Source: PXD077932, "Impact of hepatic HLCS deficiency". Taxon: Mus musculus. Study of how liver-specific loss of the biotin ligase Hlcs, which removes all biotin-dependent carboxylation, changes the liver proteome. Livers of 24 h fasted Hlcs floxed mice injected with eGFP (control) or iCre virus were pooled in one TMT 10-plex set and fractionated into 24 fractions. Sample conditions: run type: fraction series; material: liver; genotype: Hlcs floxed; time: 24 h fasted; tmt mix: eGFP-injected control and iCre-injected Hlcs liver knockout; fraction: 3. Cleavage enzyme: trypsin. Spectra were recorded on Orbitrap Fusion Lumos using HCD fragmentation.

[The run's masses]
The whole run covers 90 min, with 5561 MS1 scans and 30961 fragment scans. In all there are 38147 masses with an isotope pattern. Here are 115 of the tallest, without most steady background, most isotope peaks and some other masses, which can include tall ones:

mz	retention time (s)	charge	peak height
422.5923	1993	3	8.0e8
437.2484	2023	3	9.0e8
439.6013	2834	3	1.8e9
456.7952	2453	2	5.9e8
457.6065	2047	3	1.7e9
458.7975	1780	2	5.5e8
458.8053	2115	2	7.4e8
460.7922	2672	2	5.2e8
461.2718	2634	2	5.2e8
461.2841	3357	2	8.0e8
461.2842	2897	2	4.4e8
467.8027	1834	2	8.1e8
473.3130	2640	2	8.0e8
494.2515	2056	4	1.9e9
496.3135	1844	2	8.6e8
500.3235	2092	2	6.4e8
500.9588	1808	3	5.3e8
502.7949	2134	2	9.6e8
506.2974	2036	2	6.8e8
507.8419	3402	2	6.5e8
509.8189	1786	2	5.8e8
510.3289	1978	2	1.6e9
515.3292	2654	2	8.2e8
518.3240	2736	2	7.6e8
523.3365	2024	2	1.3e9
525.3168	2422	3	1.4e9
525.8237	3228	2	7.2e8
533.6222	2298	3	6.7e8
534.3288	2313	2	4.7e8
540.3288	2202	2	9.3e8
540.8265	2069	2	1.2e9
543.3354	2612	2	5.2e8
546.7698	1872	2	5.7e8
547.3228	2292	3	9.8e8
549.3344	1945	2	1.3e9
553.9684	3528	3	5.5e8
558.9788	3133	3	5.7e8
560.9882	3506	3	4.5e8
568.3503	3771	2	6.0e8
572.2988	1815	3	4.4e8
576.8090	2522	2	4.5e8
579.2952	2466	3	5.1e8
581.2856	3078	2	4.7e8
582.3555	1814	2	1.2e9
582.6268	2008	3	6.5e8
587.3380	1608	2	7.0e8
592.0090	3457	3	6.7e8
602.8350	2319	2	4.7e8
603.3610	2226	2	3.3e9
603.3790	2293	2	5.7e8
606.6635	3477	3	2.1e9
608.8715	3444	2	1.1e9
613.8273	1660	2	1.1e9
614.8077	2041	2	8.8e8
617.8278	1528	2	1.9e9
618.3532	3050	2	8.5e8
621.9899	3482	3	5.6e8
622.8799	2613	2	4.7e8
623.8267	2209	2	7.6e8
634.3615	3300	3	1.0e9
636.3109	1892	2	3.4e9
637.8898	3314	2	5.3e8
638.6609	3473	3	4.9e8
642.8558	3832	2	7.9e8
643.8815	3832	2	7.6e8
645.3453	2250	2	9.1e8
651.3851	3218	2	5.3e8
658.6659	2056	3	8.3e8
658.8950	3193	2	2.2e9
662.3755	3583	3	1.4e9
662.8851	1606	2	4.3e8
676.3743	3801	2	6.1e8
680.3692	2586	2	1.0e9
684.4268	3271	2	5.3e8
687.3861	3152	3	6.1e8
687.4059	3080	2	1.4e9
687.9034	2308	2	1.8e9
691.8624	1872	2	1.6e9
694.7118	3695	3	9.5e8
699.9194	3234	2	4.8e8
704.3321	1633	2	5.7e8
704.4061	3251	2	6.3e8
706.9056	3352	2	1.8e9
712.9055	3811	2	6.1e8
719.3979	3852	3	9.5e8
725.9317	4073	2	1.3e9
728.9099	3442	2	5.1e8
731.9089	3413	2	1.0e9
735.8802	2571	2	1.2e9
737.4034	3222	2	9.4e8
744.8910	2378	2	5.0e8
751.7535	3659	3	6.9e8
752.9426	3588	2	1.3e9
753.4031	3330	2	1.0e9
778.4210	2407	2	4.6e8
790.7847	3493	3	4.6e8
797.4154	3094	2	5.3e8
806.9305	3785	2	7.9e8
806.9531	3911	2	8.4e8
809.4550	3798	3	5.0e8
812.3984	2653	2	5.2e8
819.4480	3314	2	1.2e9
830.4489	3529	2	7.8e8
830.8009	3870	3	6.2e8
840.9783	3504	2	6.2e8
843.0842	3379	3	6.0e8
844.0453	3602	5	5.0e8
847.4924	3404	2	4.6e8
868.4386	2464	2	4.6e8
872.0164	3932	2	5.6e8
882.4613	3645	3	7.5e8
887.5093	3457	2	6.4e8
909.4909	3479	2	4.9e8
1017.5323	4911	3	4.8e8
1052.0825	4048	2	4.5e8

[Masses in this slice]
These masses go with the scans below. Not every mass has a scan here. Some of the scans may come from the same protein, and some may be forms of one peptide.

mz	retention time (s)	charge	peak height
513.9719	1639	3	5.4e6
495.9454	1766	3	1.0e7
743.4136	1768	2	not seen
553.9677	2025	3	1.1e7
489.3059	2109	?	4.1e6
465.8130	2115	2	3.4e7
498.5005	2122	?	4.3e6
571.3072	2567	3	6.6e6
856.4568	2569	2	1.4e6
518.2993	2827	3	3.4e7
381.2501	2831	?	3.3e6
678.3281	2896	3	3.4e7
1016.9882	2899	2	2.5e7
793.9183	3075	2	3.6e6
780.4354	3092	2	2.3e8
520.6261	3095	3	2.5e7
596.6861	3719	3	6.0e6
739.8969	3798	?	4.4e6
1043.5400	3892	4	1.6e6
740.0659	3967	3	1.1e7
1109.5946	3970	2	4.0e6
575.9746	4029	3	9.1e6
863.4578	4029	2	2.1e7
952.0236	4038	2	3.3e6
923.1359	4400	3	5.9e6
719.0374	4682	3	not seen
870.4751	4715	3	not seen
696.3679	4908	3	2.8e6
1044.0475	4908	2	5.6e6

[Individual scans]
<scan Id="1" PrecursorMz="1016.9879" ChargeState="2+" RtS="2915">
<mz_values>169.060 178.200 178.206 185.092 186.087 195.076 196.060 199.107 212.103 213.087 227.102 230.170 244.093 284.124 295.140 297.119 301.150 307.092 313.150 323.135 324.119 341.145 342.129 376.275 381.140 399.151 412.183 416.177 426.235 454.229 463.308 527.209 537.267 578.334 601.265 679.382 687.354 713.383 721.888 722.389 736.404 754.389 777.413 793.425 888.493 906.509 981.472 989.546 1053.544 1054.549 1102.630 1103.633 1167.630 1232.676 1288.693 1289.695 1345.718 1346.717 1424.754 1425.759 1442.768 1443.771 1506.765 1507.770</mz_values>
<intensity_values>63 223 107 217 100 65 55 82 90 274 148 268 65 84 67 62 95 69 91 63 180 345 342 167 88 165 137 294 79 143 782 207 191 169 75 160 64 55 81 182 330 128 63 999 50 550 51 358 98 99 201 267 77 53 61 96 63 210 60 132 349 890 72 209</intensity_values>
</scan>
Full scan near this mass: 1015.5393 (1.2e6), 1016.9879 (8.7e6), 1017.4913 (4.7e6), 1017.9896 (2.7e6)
Ranking:
#1 DPEGQPGGELM[Oxidation]LGGTDSK[TMT6plex] (prob. 98%)
Ions assigned: y1 (376.28), y2 (463.31), y3 (578.33), y4 (679.38), y5 (736.40), y6 (793.43), y7 (906.51), y8 (1053.54), y13 (1506.77), b2 (213.09), b3 (342.13), b4 (399.15), b5 (527.21), y7-H2O (888.49), y8-CH4SO (989.55), y9-CH4SO (1102.63), y11-CH4SO (1288.69), y12-CH4SO (1345.72), y13-CH4SO (1442.77), b2-H2O (195.08), b3-H2O (324.12), b4-H2O (381.14), a2 (185.09), internal GQ (186.09), internal PE-CO (199.11), internal PGG (212.10), internal PE (227.10), internal GGE (244.09), internal PEG (284.12), internal PGGE (341.15), internal PEGQ (412.18), internal PGGEL (454.23), internal PGGELM[Oxidation] (601.27), intact tag (230.17), y8 M+1 (1054.55), y9-CH4SO M+1 (1103.63), y11-CH4SO M+1 (1289.70)

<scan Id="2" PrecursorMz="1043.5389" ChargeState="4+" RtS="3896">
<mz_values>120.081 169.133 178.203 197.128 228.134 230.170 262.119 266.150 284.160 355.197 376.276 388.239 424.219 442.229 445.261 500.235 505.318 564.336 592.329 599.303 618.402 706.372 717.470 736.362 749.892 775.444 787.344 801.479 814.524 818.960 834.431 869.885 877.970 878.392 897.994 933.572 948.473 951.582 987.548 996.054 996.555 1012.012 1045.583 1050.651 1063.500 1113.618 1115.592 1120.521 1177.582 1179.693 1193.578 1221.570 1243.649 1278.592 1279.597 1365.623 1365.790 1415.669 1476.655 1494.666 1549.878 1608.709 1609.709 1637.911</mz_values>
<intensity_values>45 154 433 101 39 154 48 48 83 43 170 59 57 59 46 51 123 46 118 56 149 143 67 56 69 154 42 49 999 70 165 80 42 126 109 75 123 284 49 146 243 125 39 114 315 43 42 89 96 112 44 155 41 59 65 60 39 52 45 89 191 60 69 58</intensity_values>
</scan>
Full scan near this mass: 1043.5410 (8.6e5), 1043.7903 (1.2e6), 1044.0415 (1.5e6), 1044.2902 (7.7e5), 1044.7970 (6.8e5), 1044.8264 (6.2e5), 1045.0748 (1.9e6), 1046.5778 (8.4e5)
Ranking:
#1 [TMT6plex]-GTGFNQNN[Deamidated]GTGSENFGLGVVPVSASPSSVEVHPVLEK[TMT6plex] (prob. 99%)
Ions assigned: y1 (376.28), y2 (505.32), y3 (618.40), y4 (717.47), y5 (814.52), y6 (951.58), y7 (1050.65), y8 (1179.69), y10 (1365.79), y12 (1549.88), y12++ (775.44), y13++ (818.96), y15++ (897.99), y17++ (996.05), y18++ (1045.58), b2 (388.24), b3 (445.26), b4 (592.33), b5 (706.37), b6 (834.43), b7 (948.47), b8 (1063.50), b9 (1120.52), b10 (1221.57), b11 (1278.59), b12 (1365.62), b13 (1494.67), b14 (1608.71), y6-H2O (933.57), y17-NH3++ (987.55), b13-H2O (1476.66), a4 (564.34), a10 (1193.58), internal VP-CO (169.13), internal VP (197.13), internal GLG (228.13), internal FN (262.12), internal PVS-H2O (266.15), internal PVS (284.16), internal PVSA (355.20), internal PVSAS (442.23), internal PSSVE (500.24), internal PSSVEV (599.30), imm F (120.08), intact tag (230.17), y17++ M+1 (996.56), b11 M+1 (1279.60), b14 M+1 (1609.71)

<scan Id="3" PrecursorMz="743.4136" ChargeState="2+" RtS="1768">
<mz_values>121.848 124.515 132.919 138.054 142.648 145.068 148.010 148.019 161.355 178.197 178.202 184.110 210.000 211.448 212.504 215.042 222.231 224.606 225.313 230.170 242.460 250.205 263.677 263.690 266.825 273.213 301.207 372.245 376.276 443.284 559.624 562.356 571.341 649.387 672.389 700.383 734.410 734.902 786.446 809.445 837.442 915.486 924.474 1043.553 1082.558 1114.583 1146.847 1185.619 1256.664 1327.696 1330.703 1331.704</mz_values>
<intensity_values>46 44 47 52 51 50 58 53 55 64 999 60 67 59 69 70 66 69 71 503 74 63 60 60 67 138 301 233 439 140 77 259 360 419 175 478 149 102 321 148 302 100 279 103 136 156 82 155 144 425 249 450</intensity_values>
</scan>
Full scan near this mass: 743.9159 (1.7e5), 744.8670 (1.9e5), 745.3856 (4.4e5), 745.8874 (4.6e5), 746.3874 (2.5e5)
Ranking:
#1 [TMT6plex]-AAAQEHSWK[TMT6plex] (prob. 99%)
Ions assigned: y1 (376.28), y2 (562.36), y3 (649.39), y4 (786.45), y5 (915.49), y6 (1043.55), y7 (1114.58), y8 (1185.62), b1 (301.21), b2 (372.25), b3 (443.28), b4 (571.34), b5 (700.38), b6 (837.44), b7 (924.47), a1 (273.21), a5 (672.39), a6 (809.45), p-H2O++ (734.41), p-NH3++ (734.90), intact tag (230.17)

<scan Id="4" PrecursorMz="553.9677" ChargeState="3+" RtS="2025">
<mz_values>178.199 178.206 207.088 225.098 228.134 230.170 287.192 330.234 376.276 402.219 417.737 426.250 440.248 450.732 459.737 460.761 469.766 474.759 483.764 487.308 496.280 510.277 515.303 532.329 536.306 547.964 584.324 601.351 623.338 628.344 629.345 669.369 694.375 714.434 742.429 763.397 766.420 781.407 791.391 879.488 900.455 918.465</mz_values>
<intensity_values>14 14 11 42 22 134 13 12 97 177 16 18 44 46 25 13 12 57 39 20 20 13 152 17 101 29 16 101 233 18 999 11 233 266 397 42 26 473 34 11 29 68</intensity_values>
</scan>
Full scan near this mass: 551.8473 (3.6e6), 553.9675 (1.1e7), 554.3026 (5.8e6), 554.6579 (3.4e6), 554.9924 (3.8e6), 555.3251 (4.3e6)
Ranking:
#1 [TMT6plex]-GDLNIHSASC[Carbamidomethyl]K[TMT6plex] (prob. 99%)
Ions assigned: y1 (376.28), y2 (536.31), y3 (623.34), y4 (694.38), y5 (781.41), y6 (918.47), y6++ (459.74), b1 (287.19), b2 (402.22), b3 (515.30), b4 (629.35), b5 (742.43), b6 (879.49), b6++ (440.25), b7++ (483.76), y5-H2O (763.40), y6-H2O (900.46), y6-H2O++ (450.73), b7-H2O++ (474.76), b8-H2O++ (510.28), a3 (487.31), a4 (601.35), a5 (714.43), p-H2O+++ (547.96), internal HS-H2O (207.09), internal HS (225.10), internal LN (228.13), intact tag (230.17)

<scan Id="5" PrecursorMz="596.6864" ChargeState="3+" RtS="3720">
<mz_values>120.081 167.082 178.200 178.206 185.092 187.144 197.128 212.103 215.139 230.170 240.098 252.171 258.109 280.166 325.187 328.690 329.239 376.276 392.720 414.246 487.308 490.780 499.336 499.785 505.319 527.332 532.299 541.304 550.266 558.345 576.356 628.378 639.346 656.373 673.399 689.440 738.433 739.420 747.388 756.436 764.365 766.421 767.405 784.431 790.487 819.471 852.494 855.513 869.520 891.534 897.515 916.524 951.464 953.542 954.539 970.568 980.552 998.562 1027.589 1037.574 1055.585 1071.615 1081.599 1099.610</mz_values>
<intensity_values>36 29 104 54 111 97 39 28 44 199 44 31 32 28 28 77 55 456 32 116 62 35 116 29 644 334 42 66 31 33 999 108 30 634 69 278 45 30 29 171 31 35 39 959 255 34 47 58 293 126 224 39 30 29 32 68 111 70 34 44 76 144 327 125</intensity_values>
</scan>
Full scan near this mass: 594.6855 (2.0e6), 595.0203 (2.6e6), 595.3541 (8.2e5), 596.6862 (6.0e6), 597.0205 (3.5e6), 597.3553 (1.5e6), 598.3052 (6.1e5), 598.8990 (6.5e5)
Ranking:
#1 RGLSIEQLTTLAEK[TMT6plex] (prob. 99%)
Ions assigned: y1 (376.28), y2 (505.32), y3 (576.36), y4 (689.44), y5 (790.49), y6 (891.53), b4 (414.25), b5 (527.33), b6 (656.37), b6++ (328.69), b7 (784.43), b7++ (392.72), b8 (897.52), b9 (998.56), b9++ (499.79), b10 (1099.61), y2-H2O (487.31), y3-H2O (558.35), y3-NH3++ (280.17), b6-NH3 (639.35), b7-H2O (766.42), b7-NH3 (767.41), b9-H2O (980.55), b9-H2O++ (490.78), b10-H2O (1081.60), b10-H2O++ (541.30), a5 (499.34), a6 (628.38), a7 (756.44), a8 (869.52), a9 (970.57), a10 (1071.62), internal LT-CO (187.14), internal LT-H2O (197.13), internal LT (215.14), internal EQ-H2O (240.10), internal EQ (258.11), intact tag (230.17)

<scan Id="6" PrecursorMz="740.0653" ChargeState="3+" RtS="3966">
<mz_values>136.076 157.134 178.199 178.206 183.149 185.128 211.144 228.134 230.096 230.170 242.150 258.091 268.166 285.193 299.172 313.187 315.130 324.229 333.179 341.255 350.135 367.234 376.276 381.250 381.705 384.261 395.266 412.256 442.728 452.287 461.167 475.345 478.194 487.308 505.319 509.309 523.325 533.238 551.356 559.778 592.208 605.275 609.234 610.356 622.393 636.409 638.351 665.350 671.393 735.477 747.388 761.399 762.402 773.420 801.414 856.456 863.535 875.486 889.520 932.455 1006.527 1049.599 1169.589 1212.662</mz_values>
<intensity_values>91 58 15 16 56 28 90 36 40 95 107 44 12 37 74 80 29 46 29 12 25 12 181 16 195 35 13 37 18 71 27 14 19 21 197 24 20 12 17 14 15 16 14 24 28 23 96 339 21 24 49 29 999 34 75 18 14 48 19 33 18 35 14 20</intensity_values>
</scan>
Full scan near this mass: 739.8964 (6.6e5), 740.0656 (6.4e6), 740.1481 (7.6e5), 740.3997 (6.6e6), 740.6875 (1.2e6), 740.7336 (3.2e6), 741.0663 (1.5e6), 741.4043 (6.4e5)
Ranking:
#1 AIGAVPLIQGEYMIPC[Carbamidomethyl]EK[TMT6plex] (prob. 99%)
Ions assigned: y1 (376.28), y2 (505.32), y3 (665.35), y3++ (333.18), y4 (762.40), y4++ (381.71), y5 (875.49), y6 (1006.53), y7 (1169.59), b2 (185.13), b3 (242.15), b4 (313.19), b5 (412.26), b6 (509.31), b7 (622.39), b8 (735.48), b9 (863.54), b11 (1049.60), b12 (1212.66), y2-H2O (487.31), a2 (157.13), a4 (285.19), a5 (384.26), internal PL-CO (183.15), internal PL (211.14), internal GAV (228.13), internal PC[Carbamidomethyl]-CO (230.10), internal PC[Carbamidomethyl] (258.09), internal AVP (268.17), internal IQG (299.17), internal QGE (315.13), internal PLI (324.23), internal GEY (350.14), internal AVPL (381.25), internal PLIQ (452.29), internal QGEY (478.19), internal PLIQGE (638.35), imm Y (136.08), intact tag (230.17)

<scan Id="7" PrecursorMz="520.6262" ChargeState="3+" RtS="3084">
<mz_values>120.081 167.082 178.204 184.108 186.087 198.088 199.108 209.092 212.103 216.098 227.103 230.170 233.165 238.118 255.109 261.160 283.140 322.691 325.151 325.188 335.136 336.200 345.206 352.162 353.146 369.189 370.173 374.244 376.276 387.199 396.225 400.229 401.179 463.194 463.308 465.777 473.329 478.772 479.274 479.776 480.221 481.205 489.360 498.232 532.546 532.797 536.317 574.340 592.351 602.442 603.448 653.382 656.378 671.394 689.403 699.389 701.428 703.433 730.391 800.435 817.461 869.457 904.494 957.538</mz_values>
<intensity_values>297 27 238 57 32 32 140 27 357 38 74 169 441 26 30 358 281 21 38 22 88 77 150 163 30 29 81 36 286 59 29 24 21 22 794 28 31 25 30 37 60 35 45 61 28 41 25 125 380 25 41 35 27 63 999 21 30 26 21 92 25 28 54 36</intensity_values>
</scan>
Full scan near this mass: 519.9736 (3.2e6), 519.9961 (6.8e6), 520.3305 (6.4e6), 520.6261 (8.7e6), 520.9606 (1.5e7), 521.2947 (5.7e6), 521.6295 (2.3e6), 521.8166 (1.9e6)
Ranking:
#1 FLIPNASQPESK[TMT6plex] (prob. 99%)
Ions assigned: y1 (376.28), y2 (463.31), y3 (592.35), y4 (689.40), y4++ (345.21), y5 (817.46), y6 (904.49), b2 (261.16), b3 (374.24), b6 (656.38), y3-H2O (574.34), y4-H2O (671.39), y4-H2O++ (336.20), y5-NH3 (800.44), y5-H2O++ (400.23), a2 (233.17), internal PN-CO (184.11), internal NA (186.09), internal SQ-H2O (198.09), internal PE-CO (199.11), internal PE-H2O (209.09), internal PN (212.10), internal SQ (216.10), internal PE (227.10), internal PNA (283.14), internal IPN (325.19), internal PNAS (370.17), internal IPNA (396.23), internal NASQ (401.18), internal PNASQ (498.23), imm F (120.08), intact tag (230.17)

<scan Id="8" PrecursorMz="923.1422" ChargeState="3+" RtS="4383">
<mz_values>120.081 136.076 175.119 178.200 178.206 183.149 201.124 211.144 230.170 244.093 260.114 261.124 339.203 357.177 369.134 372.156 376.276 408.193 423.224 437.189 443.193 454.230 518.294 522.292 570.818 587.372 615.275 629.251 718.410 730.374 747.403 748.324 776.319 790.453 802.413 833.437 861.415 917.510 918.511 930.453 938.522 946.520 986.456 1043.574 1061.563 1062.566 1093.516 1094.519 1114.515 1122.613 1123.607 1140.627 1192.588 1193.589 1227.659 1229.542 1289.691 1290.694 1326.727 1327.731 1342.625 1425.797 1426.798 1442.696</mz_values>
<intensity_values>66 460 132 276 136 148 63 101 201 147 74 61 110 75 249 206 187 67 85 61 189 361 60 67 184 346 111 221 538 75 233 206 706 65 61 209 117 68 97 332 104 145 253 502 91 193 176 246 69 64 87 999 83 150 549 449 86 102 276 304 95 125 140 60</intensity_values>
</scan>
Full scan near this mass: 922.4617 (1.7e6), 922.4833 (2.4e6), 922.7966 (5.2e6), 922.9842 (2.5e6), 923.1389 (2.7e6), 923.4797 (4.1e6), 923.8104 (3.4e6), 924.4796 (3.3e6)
Ranking:
#1 AC[Carbamidomethyl]HPYFPLQDIVVSPPLDSLTLER (prob. 99%)
Ions assigned: y1 (175.12), y4 (518.29), y6 (718.41), y7 (833.44), y8 (946.52), y9 (1043.57), y9++ (522.29), y10 (1140.63), y10++ (570.82), y11 (1227.66), y12 (1326.73), y13 (1425.80), b3 (369.13), b5 (629.25), b6 (776.32), b7++ (437.19), b8 (986.46), b9 (1114.52), b10 (1229.54), b10++ (615.28), b11 (1342.63), y10-H2O (1122.61), y10-NH3 (1123.61), a6 (748.32), internal PL-CO (183.15), internal SL (201.12), internal PL (211.14), internal QD (244.09), internal PY (261.12), internal PLQ (339.20), internal LQD (357.18), internal PYF (408.19), internal PPLD (423.22), internal PLQD (454.23), imm F (120.08), imm Y (136.08), y12 M+1 (1327.73), y13 M+1 (1426.80)

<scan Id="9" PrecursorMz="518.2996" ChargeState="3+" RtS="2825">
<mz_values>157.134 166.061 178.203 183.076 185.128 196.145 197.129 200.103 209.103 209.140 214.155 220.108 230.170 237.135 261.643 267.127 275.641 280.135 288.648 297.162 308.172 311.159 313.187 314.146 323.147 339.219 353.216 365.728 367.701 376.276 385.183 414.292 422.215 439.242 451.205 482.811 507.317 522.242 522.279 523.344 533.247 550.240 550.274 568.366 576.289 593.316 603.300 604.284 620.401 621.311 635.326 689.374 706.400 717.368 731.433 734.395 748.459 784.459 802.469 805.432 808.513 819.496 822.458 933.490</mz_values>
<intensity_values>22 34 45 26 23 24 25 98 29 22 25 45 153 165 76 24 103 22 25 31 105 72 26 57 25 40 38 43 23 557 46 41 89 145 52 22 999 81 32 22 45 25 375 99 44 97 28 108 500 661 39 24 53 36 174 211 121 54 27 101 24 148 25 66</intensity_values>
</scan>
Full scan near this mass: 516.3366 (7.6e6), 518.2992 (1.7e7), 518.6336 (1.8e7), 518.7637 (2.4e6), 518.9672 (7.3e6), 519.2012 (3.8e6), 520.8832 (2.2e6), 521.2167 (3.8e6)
Ranking:
#1 VHANQAIAQLMK[TMT6plex] (prob. 99%)
Ions assigned: y1 (376.28), y2 (507.32), y3 (620.40), y4 (748.46), y5 (819.50), b2 (237.14), b3 (308.17), b4 (422.22), b5 (550.27), b5++ (275.64), b6 (621.31), b6++ (311.16), b7 (734.40), b7++ (367.70), b8 (805.43), b9 (933.49), y4-NH3 (731.43), y5-NH3 (802.47), b5-NH3 (533.25), b5-NH3++ (267.13), b6-H2O (603.30), b6-NH3 (604.28), b7-NH3 (717.37), a2 (209.14), a5 (522.28), a6 (593.32), a7 (706.40), internal AI-CO (157.13), internal AI (185.13), internal QA (200.10), internal HA (209.10), internal QAI (313.19), internal ANQ (314.15), internal HAN (323.15), internal ANQA (385.18), internal HANQ (451.21), intact tag (230.17)

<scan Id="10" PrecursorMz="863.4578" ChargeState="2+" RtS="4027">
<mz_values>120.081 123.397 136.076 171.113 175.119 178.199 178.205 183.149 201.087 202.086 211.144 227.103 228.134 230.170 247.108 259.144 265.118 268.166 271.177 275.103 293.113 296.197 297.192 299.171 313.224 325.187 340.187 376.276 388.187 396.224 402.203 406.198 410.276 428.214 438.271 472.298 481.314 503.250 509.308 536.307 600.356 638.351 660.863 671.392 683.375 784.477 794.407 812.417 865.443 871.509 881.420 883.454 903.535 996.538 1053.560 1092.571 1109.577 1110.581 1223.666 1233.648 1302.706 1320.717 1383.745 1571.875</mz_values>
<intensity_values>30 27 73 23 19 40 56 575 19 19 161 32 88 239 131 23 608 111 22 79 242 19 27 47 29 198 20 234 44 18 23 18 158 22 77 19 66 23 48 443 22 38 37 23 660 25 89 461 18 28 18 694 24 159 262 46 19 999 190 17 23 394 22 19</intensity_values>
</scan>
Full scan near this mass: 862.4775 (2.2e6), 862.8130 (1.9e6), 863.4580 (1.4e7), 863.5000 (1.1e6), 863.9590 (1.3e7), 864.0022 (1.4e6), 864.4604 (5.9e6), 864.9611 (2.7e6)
Ranking:
#1 EYLPIGGLAEFC[Carbamidomethyl]K[TMT6plex] (prob. 99%)
Ions assigned: y1 (376.28), y2 (536.31), y3 (683.38), y4 (812.42), y5 (883.45), y6 (996.54), y7 (1053.56), y8 (1110.58), y9 (1223.67), y10 (1320.72), y10++ (660.86), b2 (293.11), b3 (406.20), b4 (503.25), y4-H2O (794.41), y5-H2O (865.44), y8-H2O (1092.57), y10-H2O (1302.71), b2-H2O (275.10), b3-H2O (388.19), a2 (265.12), internal IG (171.11), internal LP-CO (183.15), internal AE (201.09), internal LP (211.14), internal IGG (228.13), internal PIG (268.17), internal GGLA (299.17), internal PIGG (325.19), internal PIGGL (438.27), internal PIGGLA (509.31), imm F (120.08), imm Y (136.08), intact tag (230.17)

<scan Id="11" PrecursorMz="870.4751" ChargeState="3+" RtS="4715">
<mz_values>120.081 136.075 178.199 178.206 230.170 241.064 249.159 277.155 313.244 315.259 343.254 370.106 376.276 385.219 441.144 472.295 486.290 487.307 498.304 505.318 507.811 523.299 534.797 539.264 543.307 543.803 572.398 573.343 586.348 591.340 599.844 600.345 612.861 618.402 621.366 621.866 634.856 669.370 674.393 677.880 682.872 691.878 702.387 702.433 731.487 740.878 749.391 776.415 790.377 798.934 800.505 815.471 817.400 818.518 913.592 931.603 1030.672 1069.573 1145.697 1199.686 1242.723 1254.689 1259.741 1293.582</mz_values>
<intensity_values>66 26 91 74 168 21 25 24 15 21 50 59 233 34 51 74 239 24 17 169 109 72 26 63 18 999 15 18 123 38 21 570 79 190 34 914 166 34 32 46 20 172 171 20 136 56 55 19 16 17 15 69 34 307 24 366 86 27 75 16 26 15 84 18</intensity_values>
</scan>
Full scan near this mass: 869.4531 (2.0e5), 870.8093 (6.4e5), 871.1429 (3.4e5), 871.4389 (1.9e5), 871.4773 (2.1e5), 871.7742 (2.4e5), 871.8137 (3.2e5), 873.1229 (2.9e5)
Ranking:
#1 [TMT6plex]-IETELRDIC[Trioxidation]NDVLSLLEK[TMT6plex] (prob. 90%)
Ions assigned: y1 (376.28), y2 (505.32), y3 (618.40), y4 (731.49), y5 (818.52), y6 (931.60), y7 (1030.67), y8 (1145.70), y9 (1259.74), y16++ (1069.57), b1 (343.25), b2 (472.30), b3 (573.34), b4 (702.39), b5 (815.47), b6++ (486.29), b7++ (543.80), b8 (1199.69), b8++ (600.35), b11++ (790.38), y2-H2O (487.31), y5-H2O (800.51), y6-H2O (913.59), y9-NH3 (1242.72), y9-H2O++ (621.37), y9-NH3++ (621.87), b7-H2O++ (534.80), b8-H2O++ (591.34), a1 (315.26), a4 (674.39), internal LRD (385.22), internal LRDI (498.30), intact tag (230.17)

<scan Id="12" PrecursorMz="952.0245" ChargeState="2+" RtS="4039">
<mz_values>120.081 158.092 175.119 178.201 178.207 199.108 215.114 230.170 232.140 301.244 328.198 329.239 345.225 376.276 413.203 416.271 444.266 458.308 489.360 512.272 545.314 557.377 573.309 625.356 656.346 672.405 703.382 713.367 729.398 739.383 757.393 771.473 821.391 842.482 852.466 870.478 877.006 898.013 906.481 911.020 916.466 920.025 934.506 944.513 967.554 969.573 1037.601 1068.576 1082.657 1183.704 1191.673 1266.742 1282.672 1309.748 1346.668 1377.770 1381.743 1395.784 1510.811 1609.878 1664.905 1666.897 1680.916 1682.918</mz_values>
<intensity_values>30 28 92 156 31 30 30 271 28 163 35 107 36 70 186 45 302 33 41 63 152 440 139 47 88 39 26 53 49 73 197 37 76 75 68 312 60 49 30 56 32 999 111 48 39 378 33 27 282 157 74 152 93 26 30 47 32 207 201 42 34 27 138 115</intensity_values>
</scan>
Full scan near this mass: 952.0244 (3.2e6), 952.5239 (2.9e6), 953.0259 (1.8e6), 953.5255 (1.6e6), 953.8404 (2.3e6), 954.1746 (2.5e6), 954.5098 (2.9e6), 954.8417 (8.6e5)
Ranking:
#1 [TMT6plex]-VDEM[Oxidation]TIPTVDVILGR (prob. 99%)
Ions assigned: y1 (175.12), y2 (232.14), y3 (345.23), y4 (458.31), y5 (557.38), y6 (672.41), y7 (771.47), y9 (969.57), y10 (1082.66), y11 (1183.70), b1 (329.24), b2 (444.27), b3 (573.31), b5 (821.39), b10 (1346.67), y1-NH3 (158.09), y2-NH3 (215.11), y3-NH3 (328.20), y12-CH4SO (1266.74), y13-CH4SO (1395.78), y14-CH4SO (1510.81), b4-CH4SO (656.35), b5-CH4SO (757.39), b6-CH4SO (870.48), b6-H2O (916.47), b8-CH4SO (1068.58), b10-CH4SO (1282.67), b11-CH4SO (1381.74), a1 (301.24), a2 (416.27), a3 (545.31), p-CH4SO++ (920.03), internal PTVD (413.20), internal PTVDV (512.27), internal PTVDVI (625.36), intact tag (230.17)

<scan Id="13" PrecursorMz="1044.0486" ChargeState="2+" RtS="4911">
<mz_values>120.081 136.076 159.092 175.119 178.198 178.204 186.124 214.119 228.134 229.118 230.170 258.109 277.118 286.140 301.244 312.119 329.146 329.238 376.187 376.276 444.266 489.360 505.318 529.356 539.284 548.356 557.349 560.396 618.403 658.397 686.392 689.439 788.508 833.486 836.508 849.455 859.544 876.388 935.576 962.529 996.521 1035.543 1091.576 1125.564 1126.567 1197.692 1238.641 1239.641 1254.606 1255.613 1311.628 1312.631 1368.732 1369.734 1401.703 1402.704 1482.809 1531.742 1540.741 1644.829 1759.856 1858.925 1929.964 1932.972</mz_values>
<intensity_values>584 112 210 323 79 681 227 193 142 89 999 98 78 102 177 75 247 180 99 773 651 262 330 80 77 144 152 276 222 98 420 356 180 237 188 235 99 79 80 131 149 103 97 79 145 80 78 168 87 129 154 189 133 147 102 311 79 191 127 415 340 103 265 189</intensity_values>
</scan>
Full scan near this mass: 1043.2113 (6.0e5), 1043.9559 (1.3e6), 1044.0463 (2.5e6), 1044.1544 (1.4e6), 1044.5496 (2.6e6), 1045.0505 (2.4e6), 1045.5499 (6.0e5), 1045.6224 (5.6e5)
Ranking:
#1 [TMT6plex]-VDLEYFEEGVEFLLR (prob. 99%)
Ions assigned: y1 (175.12), y4 (548.36), y7 (833.49), y8 (962.53), y9 (1091.58), y10 (1238.64), y11 (1401.70), b1 (329.24), b2 (444.27), b3 (557.35), b4 (686.39), b5 (849.46), b6 (996.52), b7 (1125.56), b8 (1254.61), b9 (1311.63), a1 (301.24), a3 (529.36), a4 (658.40), p-NH3++ (1035.54), internal EGV (286.14), internal VEF (376.19), imm F (120.08), imm Y (136.08), intact tag (230.17), b8 M+1 (1255.61), b9 M+1 (1312.63)

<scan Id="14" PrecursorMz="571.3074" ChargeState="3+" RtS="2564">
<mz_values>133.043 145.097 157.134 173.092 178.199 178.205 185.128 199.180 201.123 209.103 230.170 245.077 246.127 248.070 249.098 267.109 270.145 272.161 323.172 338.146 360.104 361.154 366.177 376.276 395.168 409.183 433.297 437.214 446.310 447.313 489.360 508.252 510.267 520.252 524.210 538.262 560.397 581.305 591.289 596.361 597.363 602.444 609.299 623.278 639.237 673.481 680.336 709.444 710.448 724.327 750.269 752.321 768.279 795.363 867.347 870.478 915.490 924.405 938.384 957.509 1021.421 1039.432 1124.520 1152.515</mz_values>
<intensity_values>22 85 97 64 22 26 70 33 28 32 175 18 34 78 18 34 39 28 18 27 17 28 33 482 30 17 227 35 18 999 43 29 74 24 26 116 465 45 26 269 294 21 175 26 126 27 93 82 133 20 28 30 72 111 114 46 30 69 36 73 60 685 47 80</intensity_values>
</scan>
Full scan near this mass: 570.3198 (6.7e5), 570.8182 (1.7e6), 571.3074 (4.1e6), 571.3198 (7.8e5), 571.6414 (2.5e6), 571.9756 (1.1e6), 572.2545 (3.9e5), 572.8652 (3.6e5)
Ranking:
#1 TAVEHAADEDILAK[TMT6plex] (prob. 99%)
Ions assigned: y1 (376.28), y2 (447.31), y3 (560.40), y4 (673.48), b2 (173.09), b3 (272.16), b5 (538.26), b6 (609.30), b7 (680.34), b8 (795.36), b9 (924.41), b10 (1039.43), b11 (1152.52), b5-H2O (520.25), b6-H2O (591.29), b10-H2O (1021.42), a2 (145.10), a5 (510.27), a6 (581.31), a11 (1124.52), internal LA-CO (157.13), internal LA (185.13), internal HA (209.10), internal DE (245.08), internal EH-H2O (249.10), internal EH (267.11), internal EHA (338.15), internal DED (360.10), internal VEH (366.18), internal HAAD (395.17), internal EHAA (409.18), internal AVEH (437.21), intact tag (230.17)

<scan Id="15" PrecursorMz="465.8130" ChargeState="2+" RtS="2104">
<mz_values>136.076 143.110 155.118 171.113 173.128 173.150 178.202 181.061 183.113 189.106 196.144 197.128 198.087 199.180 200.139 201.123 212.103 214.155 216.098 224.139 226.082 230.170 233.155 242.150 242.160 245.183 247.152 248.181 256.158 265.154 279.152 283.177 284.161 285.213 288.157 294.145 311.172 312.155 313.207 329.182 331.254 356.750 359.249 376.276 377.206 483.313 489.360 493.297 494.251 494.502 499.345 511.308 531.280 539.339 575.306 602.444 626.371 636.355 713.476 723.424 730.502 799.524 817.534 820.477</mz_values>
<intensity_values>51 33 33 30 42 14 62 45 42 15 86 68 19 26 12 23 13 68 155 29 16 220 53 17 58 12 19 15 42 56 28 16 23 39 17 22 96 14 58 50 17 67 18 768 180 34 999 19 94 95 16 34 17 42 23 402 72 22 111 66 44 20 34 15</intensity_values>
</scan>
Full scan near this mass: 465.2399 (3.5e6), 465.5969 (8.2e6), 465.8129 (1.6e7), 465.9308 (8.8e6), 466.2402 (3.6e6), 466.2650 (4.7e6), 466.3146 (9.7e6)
Ranking:
#1 IAGSIIK[TMT6plex] (prob. 95%)
Ions assigned: y1 (376.28), y2 (489.36), y3 (602.44), y6 (817.53), b3 (242.15), b4 (329.18), y1-NH3 (359.25), y6-H2O (799.52), b3-H2O (224.14), b4-H2O (311.17), a3 (214.16), internal SI-CO (173.13), internal SI-H2O (183.11), internal AGS-H2O (198.09), internal SI (201.12), internal AGS (216.10), intact tag (230.17)

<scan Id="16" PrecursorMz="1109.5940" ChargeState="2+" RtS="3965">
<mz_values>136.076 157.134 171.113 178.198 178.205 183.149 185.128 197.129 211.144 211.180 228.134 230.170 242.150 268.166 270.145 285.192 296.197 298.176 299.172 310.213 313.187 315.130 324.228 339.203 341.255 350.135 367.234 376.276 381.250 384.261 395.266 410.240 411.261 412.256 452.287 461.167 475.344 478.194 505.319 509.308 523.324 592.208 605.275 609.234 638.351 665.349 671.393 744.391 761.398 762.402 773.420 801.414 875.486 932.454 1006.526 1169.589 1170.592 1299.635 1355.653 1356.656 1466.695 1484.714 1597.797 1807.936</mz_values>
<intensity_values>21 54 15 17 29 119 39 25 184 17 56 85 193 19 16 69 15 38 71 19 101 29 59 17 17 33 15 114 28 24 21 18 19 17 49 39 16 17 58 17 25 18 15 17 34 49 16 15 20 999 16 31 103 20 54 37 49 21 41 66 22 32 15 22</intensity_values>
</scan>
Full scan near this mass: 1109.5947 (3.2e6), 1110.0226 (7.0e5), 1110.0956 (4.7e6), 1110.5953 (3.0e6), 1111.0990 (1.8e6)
Same neutral mass as scan 6, at another charge and at about the same time. The peaks in common include scan 6's b6, y1, y2, y3, y4, y5, y6 and y7.
Ranking:
#1 AIGAVPLIQGEYMIPC[Carbamidomethyl]EK[TMT6plex] (prob. 99%)
Ions assigned: y1 (376.28), y2 (505.32), y3 (665.35), y4 (762.40), y5 (875.49), y6 (1006.53), y7 (1169.59), y9 (1355.65), b2 (185.13), b3 (242.15), b4 (313.19), b5 (412.26), b6 (509.31), y4-H2O (744.39), y10-NH3 (1466.70), a2 (157.13), a4 (285.19), a5 (384.26), internal IG (171.11), internal PL-CO (183.15), internal VP (197.13), internal PL (211.14), internal GAV (228.13), internal AVP (268.17), internal IQG (299.17), internal VPL (310.21), internal QGE (315.13), internal PLI (324.23), internal GEY (350.14), internal AVPL (381.25), internal PLIQ (452.29), internal QGEY (478.19), internal PLIQGE (638.35), imm Y (136.08), intact tag (230.17), y7 M+1 (1170.59), y9 M+1 (1356.66)

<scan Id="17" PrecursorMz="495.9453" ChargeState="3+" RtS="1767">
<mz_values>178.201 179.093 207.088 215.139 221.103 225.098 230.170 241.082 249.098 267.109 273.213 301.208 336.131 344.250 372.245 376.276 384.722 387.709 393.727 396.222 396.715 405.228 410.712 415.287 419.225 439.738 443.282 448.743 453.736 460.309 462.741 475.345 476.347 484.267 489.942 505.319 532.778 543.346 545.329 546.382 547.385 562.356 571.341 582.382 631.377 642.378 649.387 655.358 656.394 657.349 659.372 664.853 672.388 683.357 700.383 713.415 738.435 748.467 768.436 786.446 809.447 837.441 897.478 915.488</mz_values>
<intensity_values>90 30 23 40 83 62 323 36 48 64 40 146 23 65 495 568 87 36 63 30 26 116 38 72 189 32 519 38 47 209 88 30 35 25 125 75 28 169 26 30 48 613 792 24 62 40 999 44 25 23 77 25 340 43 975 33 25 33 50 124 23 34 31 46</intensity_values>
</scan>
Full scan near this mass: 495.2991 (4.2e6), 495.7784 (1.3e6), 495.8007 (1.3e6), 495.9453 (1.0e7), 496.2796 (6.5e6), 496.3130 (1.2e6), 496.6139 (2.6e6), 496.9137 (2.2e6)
Same neutral mass as scan 3, at another charge and at about the same time. Recurring here: scan 3's b4, b5, b6, y1, y2, y3, y4 and y5.
Ranking:
#1 [TMT6plex]-AAAQEHSWK[TMT6plex] (prob. 99%)
Ions assigned: y1 (376.28), y2 (562.36), y3 (649.39), y4 (786.45), y4++ (393.73), y5 (915.49), b1 (301.21), b2 (372.25), b3 (443.28), b4 (571.34), b5 (700.38), b6 (837.44), b6++ (419.23), b7++ (462.74), y2-NH3 (545.33), y3-H2O (631.38), y4-H2O (768.44), y4-H2O++ (384.72), y5-H2O (897.48), b5-NH3 (683.36), b6-NH3++ (410.71), b7-H2O++ (453.74), a1 (273.21), a2 (344.25), a3 (415.29), a4 (543.35), a5 (672.39), a6 (809.45), p-H2O+++ (489.94), internal HS-H2O (207.09), internal HS (225.10), internal EH-H2O (249.10), internal EH (267.11), intact tag (230.17)

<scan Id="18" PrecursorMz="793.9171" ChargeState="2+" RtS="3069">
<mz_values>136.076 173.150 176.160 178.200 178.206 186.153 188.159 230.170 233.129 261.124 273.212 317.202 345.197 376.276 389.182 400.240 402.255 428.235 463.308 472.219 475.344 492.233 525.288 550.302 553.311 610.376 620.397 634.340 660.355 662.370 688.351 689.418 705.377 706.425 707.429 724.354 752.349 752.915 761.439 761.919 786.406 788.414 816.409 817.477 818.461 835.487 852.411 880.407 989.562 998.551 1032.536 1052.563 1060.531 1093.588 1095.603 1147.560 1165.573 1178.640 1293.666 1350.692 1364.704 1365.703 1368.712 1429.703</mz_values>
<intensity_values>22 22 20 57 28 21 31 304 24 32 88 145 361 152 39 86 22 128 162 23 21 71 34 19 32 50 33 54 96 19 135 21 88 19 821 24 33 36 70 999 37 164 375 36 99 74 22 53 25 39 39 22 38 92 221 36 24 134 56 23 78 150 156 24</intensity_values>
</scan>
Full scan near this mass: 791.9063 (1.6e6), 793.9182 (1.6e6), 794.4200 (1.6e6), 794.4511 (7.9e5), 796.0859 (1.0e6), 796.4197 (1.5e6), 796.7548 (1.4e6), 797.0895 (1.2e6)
Ranking:
#1 [TMT6plex]-DM[Oxidation]PYQPFSK[TMT6plex] (prob. 99%)
Ions assigned: y1 (376.28), y2 (463.31), y3 (610.38), y4 (707.43), y5 (835.49), y6 (998.55), y7 (1095.60), b1 (345.20), b2 (492.23), b4 (752.35), b5 (880.41), y4-H2O (689.42), y5-H2O (817.48), y5-NH3 (818.46), y8-CH4SO (1178.64), b2-CH4SO (428.24), b3-CH4SO (525.29), b4-CH4SO (688.35), b5-CH4SO (816.41), b7-CH4SO (1060.53), b8-CH4SO (1147.56), a1 (317.20), a4 (724.35), a5 (852.41), p-CH4SO++ (761.92), internal PYQ (389.18), imm Y (136.08), intact tag (230.17)

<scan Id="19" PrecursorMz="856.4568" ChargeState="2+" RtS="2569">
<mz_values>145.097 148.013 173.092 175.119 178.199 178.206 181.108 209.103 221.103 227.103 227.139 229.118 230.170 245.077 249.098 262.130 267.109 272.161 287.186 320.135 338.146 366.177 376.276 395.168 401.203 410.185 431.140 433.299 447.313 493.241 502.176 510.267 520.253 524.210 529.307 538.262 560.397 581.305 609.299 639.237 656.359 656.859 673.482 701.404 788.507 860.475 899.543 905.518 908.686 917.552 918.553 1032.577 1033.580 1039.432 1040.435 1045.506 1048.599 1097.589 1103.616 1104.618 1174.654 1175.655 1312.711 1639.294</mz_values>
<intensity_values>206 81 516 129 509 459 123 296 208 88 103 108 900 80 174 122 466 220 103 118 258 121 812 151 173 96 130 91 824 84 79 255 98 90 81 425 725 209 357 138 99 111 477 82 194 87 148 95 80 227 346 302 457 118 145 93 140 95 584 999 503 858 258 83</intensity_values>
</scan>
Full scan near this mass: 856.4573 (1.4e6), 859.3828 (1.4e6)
The same neutral mass as scan 14, in a different charge state and at about the same time. Recurring here: scan 14's b3, b5, b6, b10, y1, y2, y3 and y4.
Ranking:
#1 TAVEHAADEDILAK[TMT6plex] (prob. 99%)
Ions assigned: y1 (376.28), y2 (447.31), y3 (560.40), y4 (673.48), y5 (788.51), y6 (917.55), y7 (1032.58), y8 (1103.62), y9 (1174.65), y10++ (656.36), b2 (173.09), b3 (272.16), b4 (401.20), b5 (538.26), b6 (609.30), b10 (1039.43), y6-H2O (899.54), b5-H2O (520.25), a2 (145.10), a5 (510.27), a6 (581.31), internal HA-CO (181.11), internal HA (209.10), internal VE (229.12), internal DE (245.08), internal EH-H2O (249.10), internal EH (267.11), internal EHA-H2O (320.14), internal EHA (338.15), internal VEH (366.18), internal HAAD (395.17), internal ADED (431.14), intact tag (230.17), y10++ M+1 (656.86), b10 M+1 (1040.44)

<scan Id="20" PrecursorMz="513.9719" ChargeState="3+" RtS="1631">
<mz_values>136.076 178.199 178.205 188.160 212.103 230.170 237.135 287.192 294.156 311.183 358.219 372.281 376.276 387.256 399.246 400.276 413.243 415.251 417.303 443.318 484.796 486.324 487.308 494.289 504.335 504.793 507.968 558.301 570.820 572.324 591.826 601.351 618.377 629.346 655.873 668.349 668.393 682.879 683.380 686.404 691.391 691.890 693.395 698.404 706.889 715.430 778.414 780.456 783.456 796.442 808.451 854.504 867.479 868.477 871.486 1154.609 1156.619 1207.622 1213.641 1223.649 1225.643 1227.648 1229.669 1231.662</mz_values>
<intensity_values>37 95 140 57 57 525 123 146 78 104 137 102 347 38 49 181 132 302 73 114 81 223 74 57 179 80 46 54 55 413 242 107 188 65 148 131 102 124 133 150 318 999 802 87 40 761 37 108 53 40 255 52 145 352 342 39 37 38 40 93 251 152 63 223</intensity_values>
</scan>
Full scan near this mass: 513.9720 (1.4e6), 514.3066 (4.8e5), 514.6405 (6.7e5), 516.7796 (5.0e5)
Ranking:
#1 [TMT6plex]-GLDGPRPNQK[TMT6plex] (prob. 99%)
Ions assigned: y1 (376.28), y2 (504.34), y3 (618.38), y4 (715.43), y4++ (358.22), y6++ (484.80), y8++ (570.82), b1 (287.19), b2 (400.28), b4 (572.32), b6++ (413.24), y2-H2O (486.32), y3-NH3 (601.35), y4-NH3 (698.40), y5-NH3 (854.50), y7-NH3++ (504.79), b6-NH3 (808.45), a2 (372.28), a3 (487.31), p-H2O+++ (507.97), internal GPR (311.18), intact tag (230.17)

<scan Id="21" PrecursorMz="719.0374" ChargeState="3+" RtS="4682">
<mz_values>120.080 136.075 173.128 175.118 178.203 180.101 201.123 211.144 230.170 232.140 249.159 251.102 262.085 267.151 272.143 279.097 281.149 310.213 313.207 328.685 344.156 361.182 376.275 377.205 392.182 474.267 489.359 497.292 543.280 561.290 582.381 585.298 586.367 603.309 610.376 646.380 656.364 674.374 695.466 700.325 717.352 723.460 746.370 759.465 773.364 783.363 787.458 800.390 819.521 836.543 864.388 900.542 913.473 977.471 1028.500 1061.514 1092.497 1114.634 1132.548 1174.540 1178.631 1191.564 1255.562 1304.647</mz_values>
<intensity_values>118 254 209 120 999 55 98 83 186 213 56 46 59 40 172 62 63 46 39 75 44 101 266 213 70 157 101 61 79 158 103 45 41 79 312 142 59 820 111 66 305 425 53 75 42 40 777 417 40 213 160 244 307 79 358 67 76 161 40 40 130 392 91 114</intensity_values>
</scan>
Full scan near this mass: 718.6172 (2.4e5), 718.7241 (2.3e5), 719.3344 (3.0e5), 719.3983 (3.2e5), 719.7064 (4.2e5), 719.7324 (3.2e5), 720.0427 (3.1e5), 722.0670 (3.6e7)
Ranking:
#1 [TMT6plex]-M[Oxidation]PSLIIYDIM[Oxidation]NELEGR (prob. 99%)
Ions assigned: y1 (175.12), y2 (232.14), y3 (361.18), y5 (603.31), y6 (717.35), y7 (864.39), y8 (977.47), y9 (1092.50), y10 (1255.56), b1 (377.21), b3 (561.29), b4 (674.37), b5 (787.46), b6 (900.54), b8 (1178.63), y3-NH3 (344.16), y5-H2O (585.30), y6-NH3 (700.33), y7-CH4SO (800.39), y8-CH4SO (913.47), y9-CH4SO (1028.50), y10-CH4SO (1191.56), y11-CH4SO (1304.65), b3-CH4SO (497.29), b3-H2O (543.28), b4-CH4SO (610.38), b4-H2O (656.36), b5-CH4SO (723.46), b6-CH4SO (836.54), b8-CH4SO (1114.63), a4 (646.38), a5 (759.47), internal SL-CO (173.13), internal SL (201.12), internal YD-CO (251.10), internal M[Oxidation]N (262.09), internal YD (279.10), internal IYD (392.18), imm Y (136.08), intact tag (230.17)

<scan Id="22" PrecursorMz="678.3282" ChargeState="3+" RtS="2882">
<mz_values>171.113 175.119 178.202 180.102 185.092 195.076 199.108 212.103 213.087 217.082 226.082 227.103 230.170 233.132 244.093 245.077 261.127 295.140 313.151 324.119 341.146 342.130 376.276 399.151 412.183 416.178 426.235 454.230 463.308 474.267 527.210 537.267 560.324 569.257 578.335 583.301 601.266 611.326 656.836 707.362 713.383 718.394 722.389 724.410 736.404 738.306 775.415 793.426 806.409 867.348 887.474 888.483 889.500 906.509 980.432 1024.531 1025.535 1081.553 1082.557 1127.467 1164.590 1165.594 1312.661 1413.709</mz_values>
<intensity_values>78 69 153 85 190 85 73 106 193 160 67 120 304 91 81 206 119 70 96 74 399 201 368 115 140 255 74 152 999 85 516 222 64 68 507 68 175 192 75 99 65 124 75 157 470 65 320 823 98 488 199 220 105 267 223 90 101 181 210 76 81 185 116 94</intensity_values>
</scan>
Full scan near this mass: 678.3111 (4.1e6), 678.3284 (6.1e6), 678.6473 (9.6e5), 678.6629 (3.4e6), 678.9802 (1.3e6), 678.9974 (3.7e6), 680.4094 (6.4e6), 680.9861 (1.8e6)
Same neutral mass as scan 1, at another charge. Shared peaks include scan 1's b4, b5, y1, y2, y3, y5, y6 and y7.
Ranking:
#1 DPEGQPGGELM[Oxidation]LGGTDSK[TMT6plex] (prob. 99%)
Ions assigned: y1 (376.28), y2 (463.31), y3 (578.34), y5 (736.40), y6 (793.43), y7 (906.51), b2 (213.09), b3 (342.13), b4 (399.15), b5 (527.21), b8 (738.31), b9 (867.35), b10 (980.43), b11 (1127.47), y3-H2O (560.32), y5-H2O (718.39), y6-H2O (775.42), b2-H2O (195.08), b3-H2O (324.12), a2 (185.09), internal LG (171.11), internal PE-CO (199.11), internal PGG (212.10), internal TD (217.08), internal GGE-H2O (226.08), internal PE (227.10), internal LM[Oxidation]-CO (233.13), internal GGE (244.09), internal LM[Oxidation] (261.13), internal PGGE (341.15), internal PEGQ (412.18), internal PGGEL (454.23), internal PGGELM[Oxidation] (601.27), intact tag (230.17)

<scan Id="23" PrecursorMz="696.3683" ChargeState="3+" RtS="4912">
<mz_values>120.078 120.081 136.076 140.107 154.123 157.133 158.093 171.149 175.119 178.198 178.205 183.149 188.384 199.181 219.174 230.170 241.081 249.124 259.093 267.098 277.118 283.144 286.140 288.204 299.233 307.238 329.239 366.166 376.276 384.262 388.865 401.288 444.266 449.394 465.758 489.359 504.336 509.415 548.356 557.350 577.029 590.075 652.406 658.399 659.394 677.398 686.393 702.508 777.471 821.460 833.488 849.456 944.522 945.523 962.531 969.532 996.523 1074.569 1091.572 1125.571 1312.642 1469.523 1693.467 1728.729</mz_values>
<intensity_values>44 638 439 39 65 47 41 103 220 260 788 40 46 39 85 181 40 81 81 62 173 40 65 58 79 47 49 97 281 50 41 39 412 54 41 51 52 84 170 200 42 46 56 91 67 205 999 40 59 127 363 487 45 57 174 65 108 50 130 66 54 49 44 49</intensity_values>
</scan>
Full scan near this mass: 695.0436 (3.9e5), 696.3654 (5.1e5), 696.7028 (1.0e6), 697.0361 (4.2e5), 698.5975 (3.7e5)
Same neutral mass as scan 13, in a different charge state and at about the same time. Recurring here: that scan's b5, b6, b7, y1, y4, y7, y8 and y9.
Ranking:
#1 [TMT6plex]-VDLEYFEEGVEFLLR (prob. 99%)
Ions assigned: y1 (175.12), y2 (288.20), y3 (401.29), y4 (548.36), y5 (677.40), y7 (833.49), y8 (962.53), y9 (1091.57), b1 (329.24), b2 (444.27), b3 (557.35), b4 (686.39), b5 (849.46), b6 (996.52), b7 (1125.57), y1-NH3 (158.09), y3-NH3 (384.26), y5-H2O (659.39), y8-H2O (944.52), a4 (658.40), a5 (821.46), internal EE-H2O (241.08), internal FE-CO (249.12), internal EE (259.09), internal FE (277.12), internal EGV (286.14), imm F (120.08), imm Y (136.08), intact tag (230.17)

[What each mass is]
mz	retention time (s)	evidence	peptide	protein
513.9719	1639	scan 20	[TMT6plex]-GLDGPRPNQK[TMT6plex]	Lrba
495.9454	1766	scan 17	[TMT6plex]-AAAQEHSWK[TMT6plex]	Baat
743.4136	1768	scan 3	[TMT6plex]-AAAQEHSWK[TMT6plex]	Baat
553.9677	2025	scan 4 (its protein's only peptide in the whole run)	[TMT6plex]-GDLNIHSASC[Carbamidomethyl]K[TMT6plex]	Chil3 (rests on one peptide)
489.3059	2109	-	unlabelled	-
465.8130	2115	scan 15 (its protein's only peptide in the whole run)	IAGSIIK[TMT6plex]	Fsip2 (rests on one peptide)
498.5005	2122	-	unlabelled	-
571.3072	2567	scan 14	TAVEHAADEDILAK[TMT6plex]	Lrba
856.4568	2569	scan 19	TAVEHAADEDILAK[TMT6plex]	Lrba
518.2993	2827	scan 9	VHANQAIAQLMK[TMT6plex]	Baat
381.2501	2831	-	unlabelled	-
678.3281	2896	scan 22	DPEGQPGGELM[Oxidation]LGGTDSK[TMT6plex]	Ctsd
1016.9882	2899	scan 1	DPEGQPGGELM[Oxidation]LGGTDSK[TMT6plex]	Ctsd
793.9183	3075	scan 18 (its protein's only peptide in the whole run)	[TMT6plex]-DM[Oxidation]PYQPFSK[TMT6plex]	Eif3d (rests on one peptide)
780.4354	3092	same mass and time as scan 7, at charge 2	FLIPNASQPESK[TMT6plex]	Ywhaz
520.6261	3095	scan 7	FLIPNASQPESK[TMT6plex]	Ywhaz
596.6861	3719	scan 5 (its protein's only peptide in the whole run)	RGLSIEQLTTLAEK[TMT6plex]	Stat3 (rests on one peptide)
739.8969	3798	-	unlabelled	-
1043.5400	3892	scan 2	[TMT6plex]-GTGFNQNN[Deamidated]GTGSENFGLGVVPVSASPSSVEVHPVLEK[TMT6plex]	Ythdf3
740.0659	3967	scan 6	AIGAVPLIQGEYMIPC[Carbamidomethyl]EK[TMT6plex]	Ctsd
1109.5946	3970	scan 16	AIGAVPLIQGEYMIPC[Carbamidomethyl]EK[TMT6plex]	Ctsd
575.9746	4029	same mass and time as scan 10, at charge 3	EYLPIGGLAEFC[Carbamidomethyl]K[TMT6plex]	Got2
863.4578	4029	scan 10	EYLPIGGLAEFC[Carbamidomethyl]K[TMT6plex]	Got2
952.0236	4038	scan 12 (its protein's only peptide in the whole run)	[TMT6plex]-VDEM[Oxidation]TIPTVDVILGR	Adh4 (rests on one peptide)
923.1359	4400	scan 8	AC[Carbamidomethyl]HPYFPLQDIVVSPPLDSLTLER	Baat
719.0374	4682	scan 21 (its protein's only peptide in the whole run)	[TMT6plex]-M[Oxidation]PSLIIYDIM[Oxidation]NELEGR	Ptcd3 (rests on one peptide)
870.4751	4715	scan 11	[TMT6plex]-IETELRDIC[Trioxidation]NDVLSLLEK[TMT6plex]	Ywhaz
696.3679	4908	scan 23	[TMT6plex]-VDLEYFEEGVEFLLR	Baat
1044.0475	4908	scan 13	[TMT6plex]-VDLEYFEEGVEFLLR	Baat

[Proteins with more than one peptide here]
- Scans 1, 6, 16 and 22: 2 peptides of Cathepsin D (Ctsd, P18242). These scans cover residues 234-251 and 312-329 of its 410 residues.
- Scans 3, 8, 9, 13, 17 and 23: 4 peptides of Bile acid-CoA:amino acid N-acyltransferase (Baat, Q91X34). These scans cover residues 107-130, 206-220, 335-346 and 394-402 of its 420 residues.
- Scans 7 and 11: 2 peptides of 14-3-3 protein zeta/delta (Ywhaz, P63101). These scans cover residues 86-115 of its 245 residues.
- Scans 14, 19 and 20: 2 peptides of Lipopolysaccharide-responsive and beige-like anchor protein (Lrba, Q9ESE1). These scans cover residues 640-649 and 2015-2028 of its 2856 residues.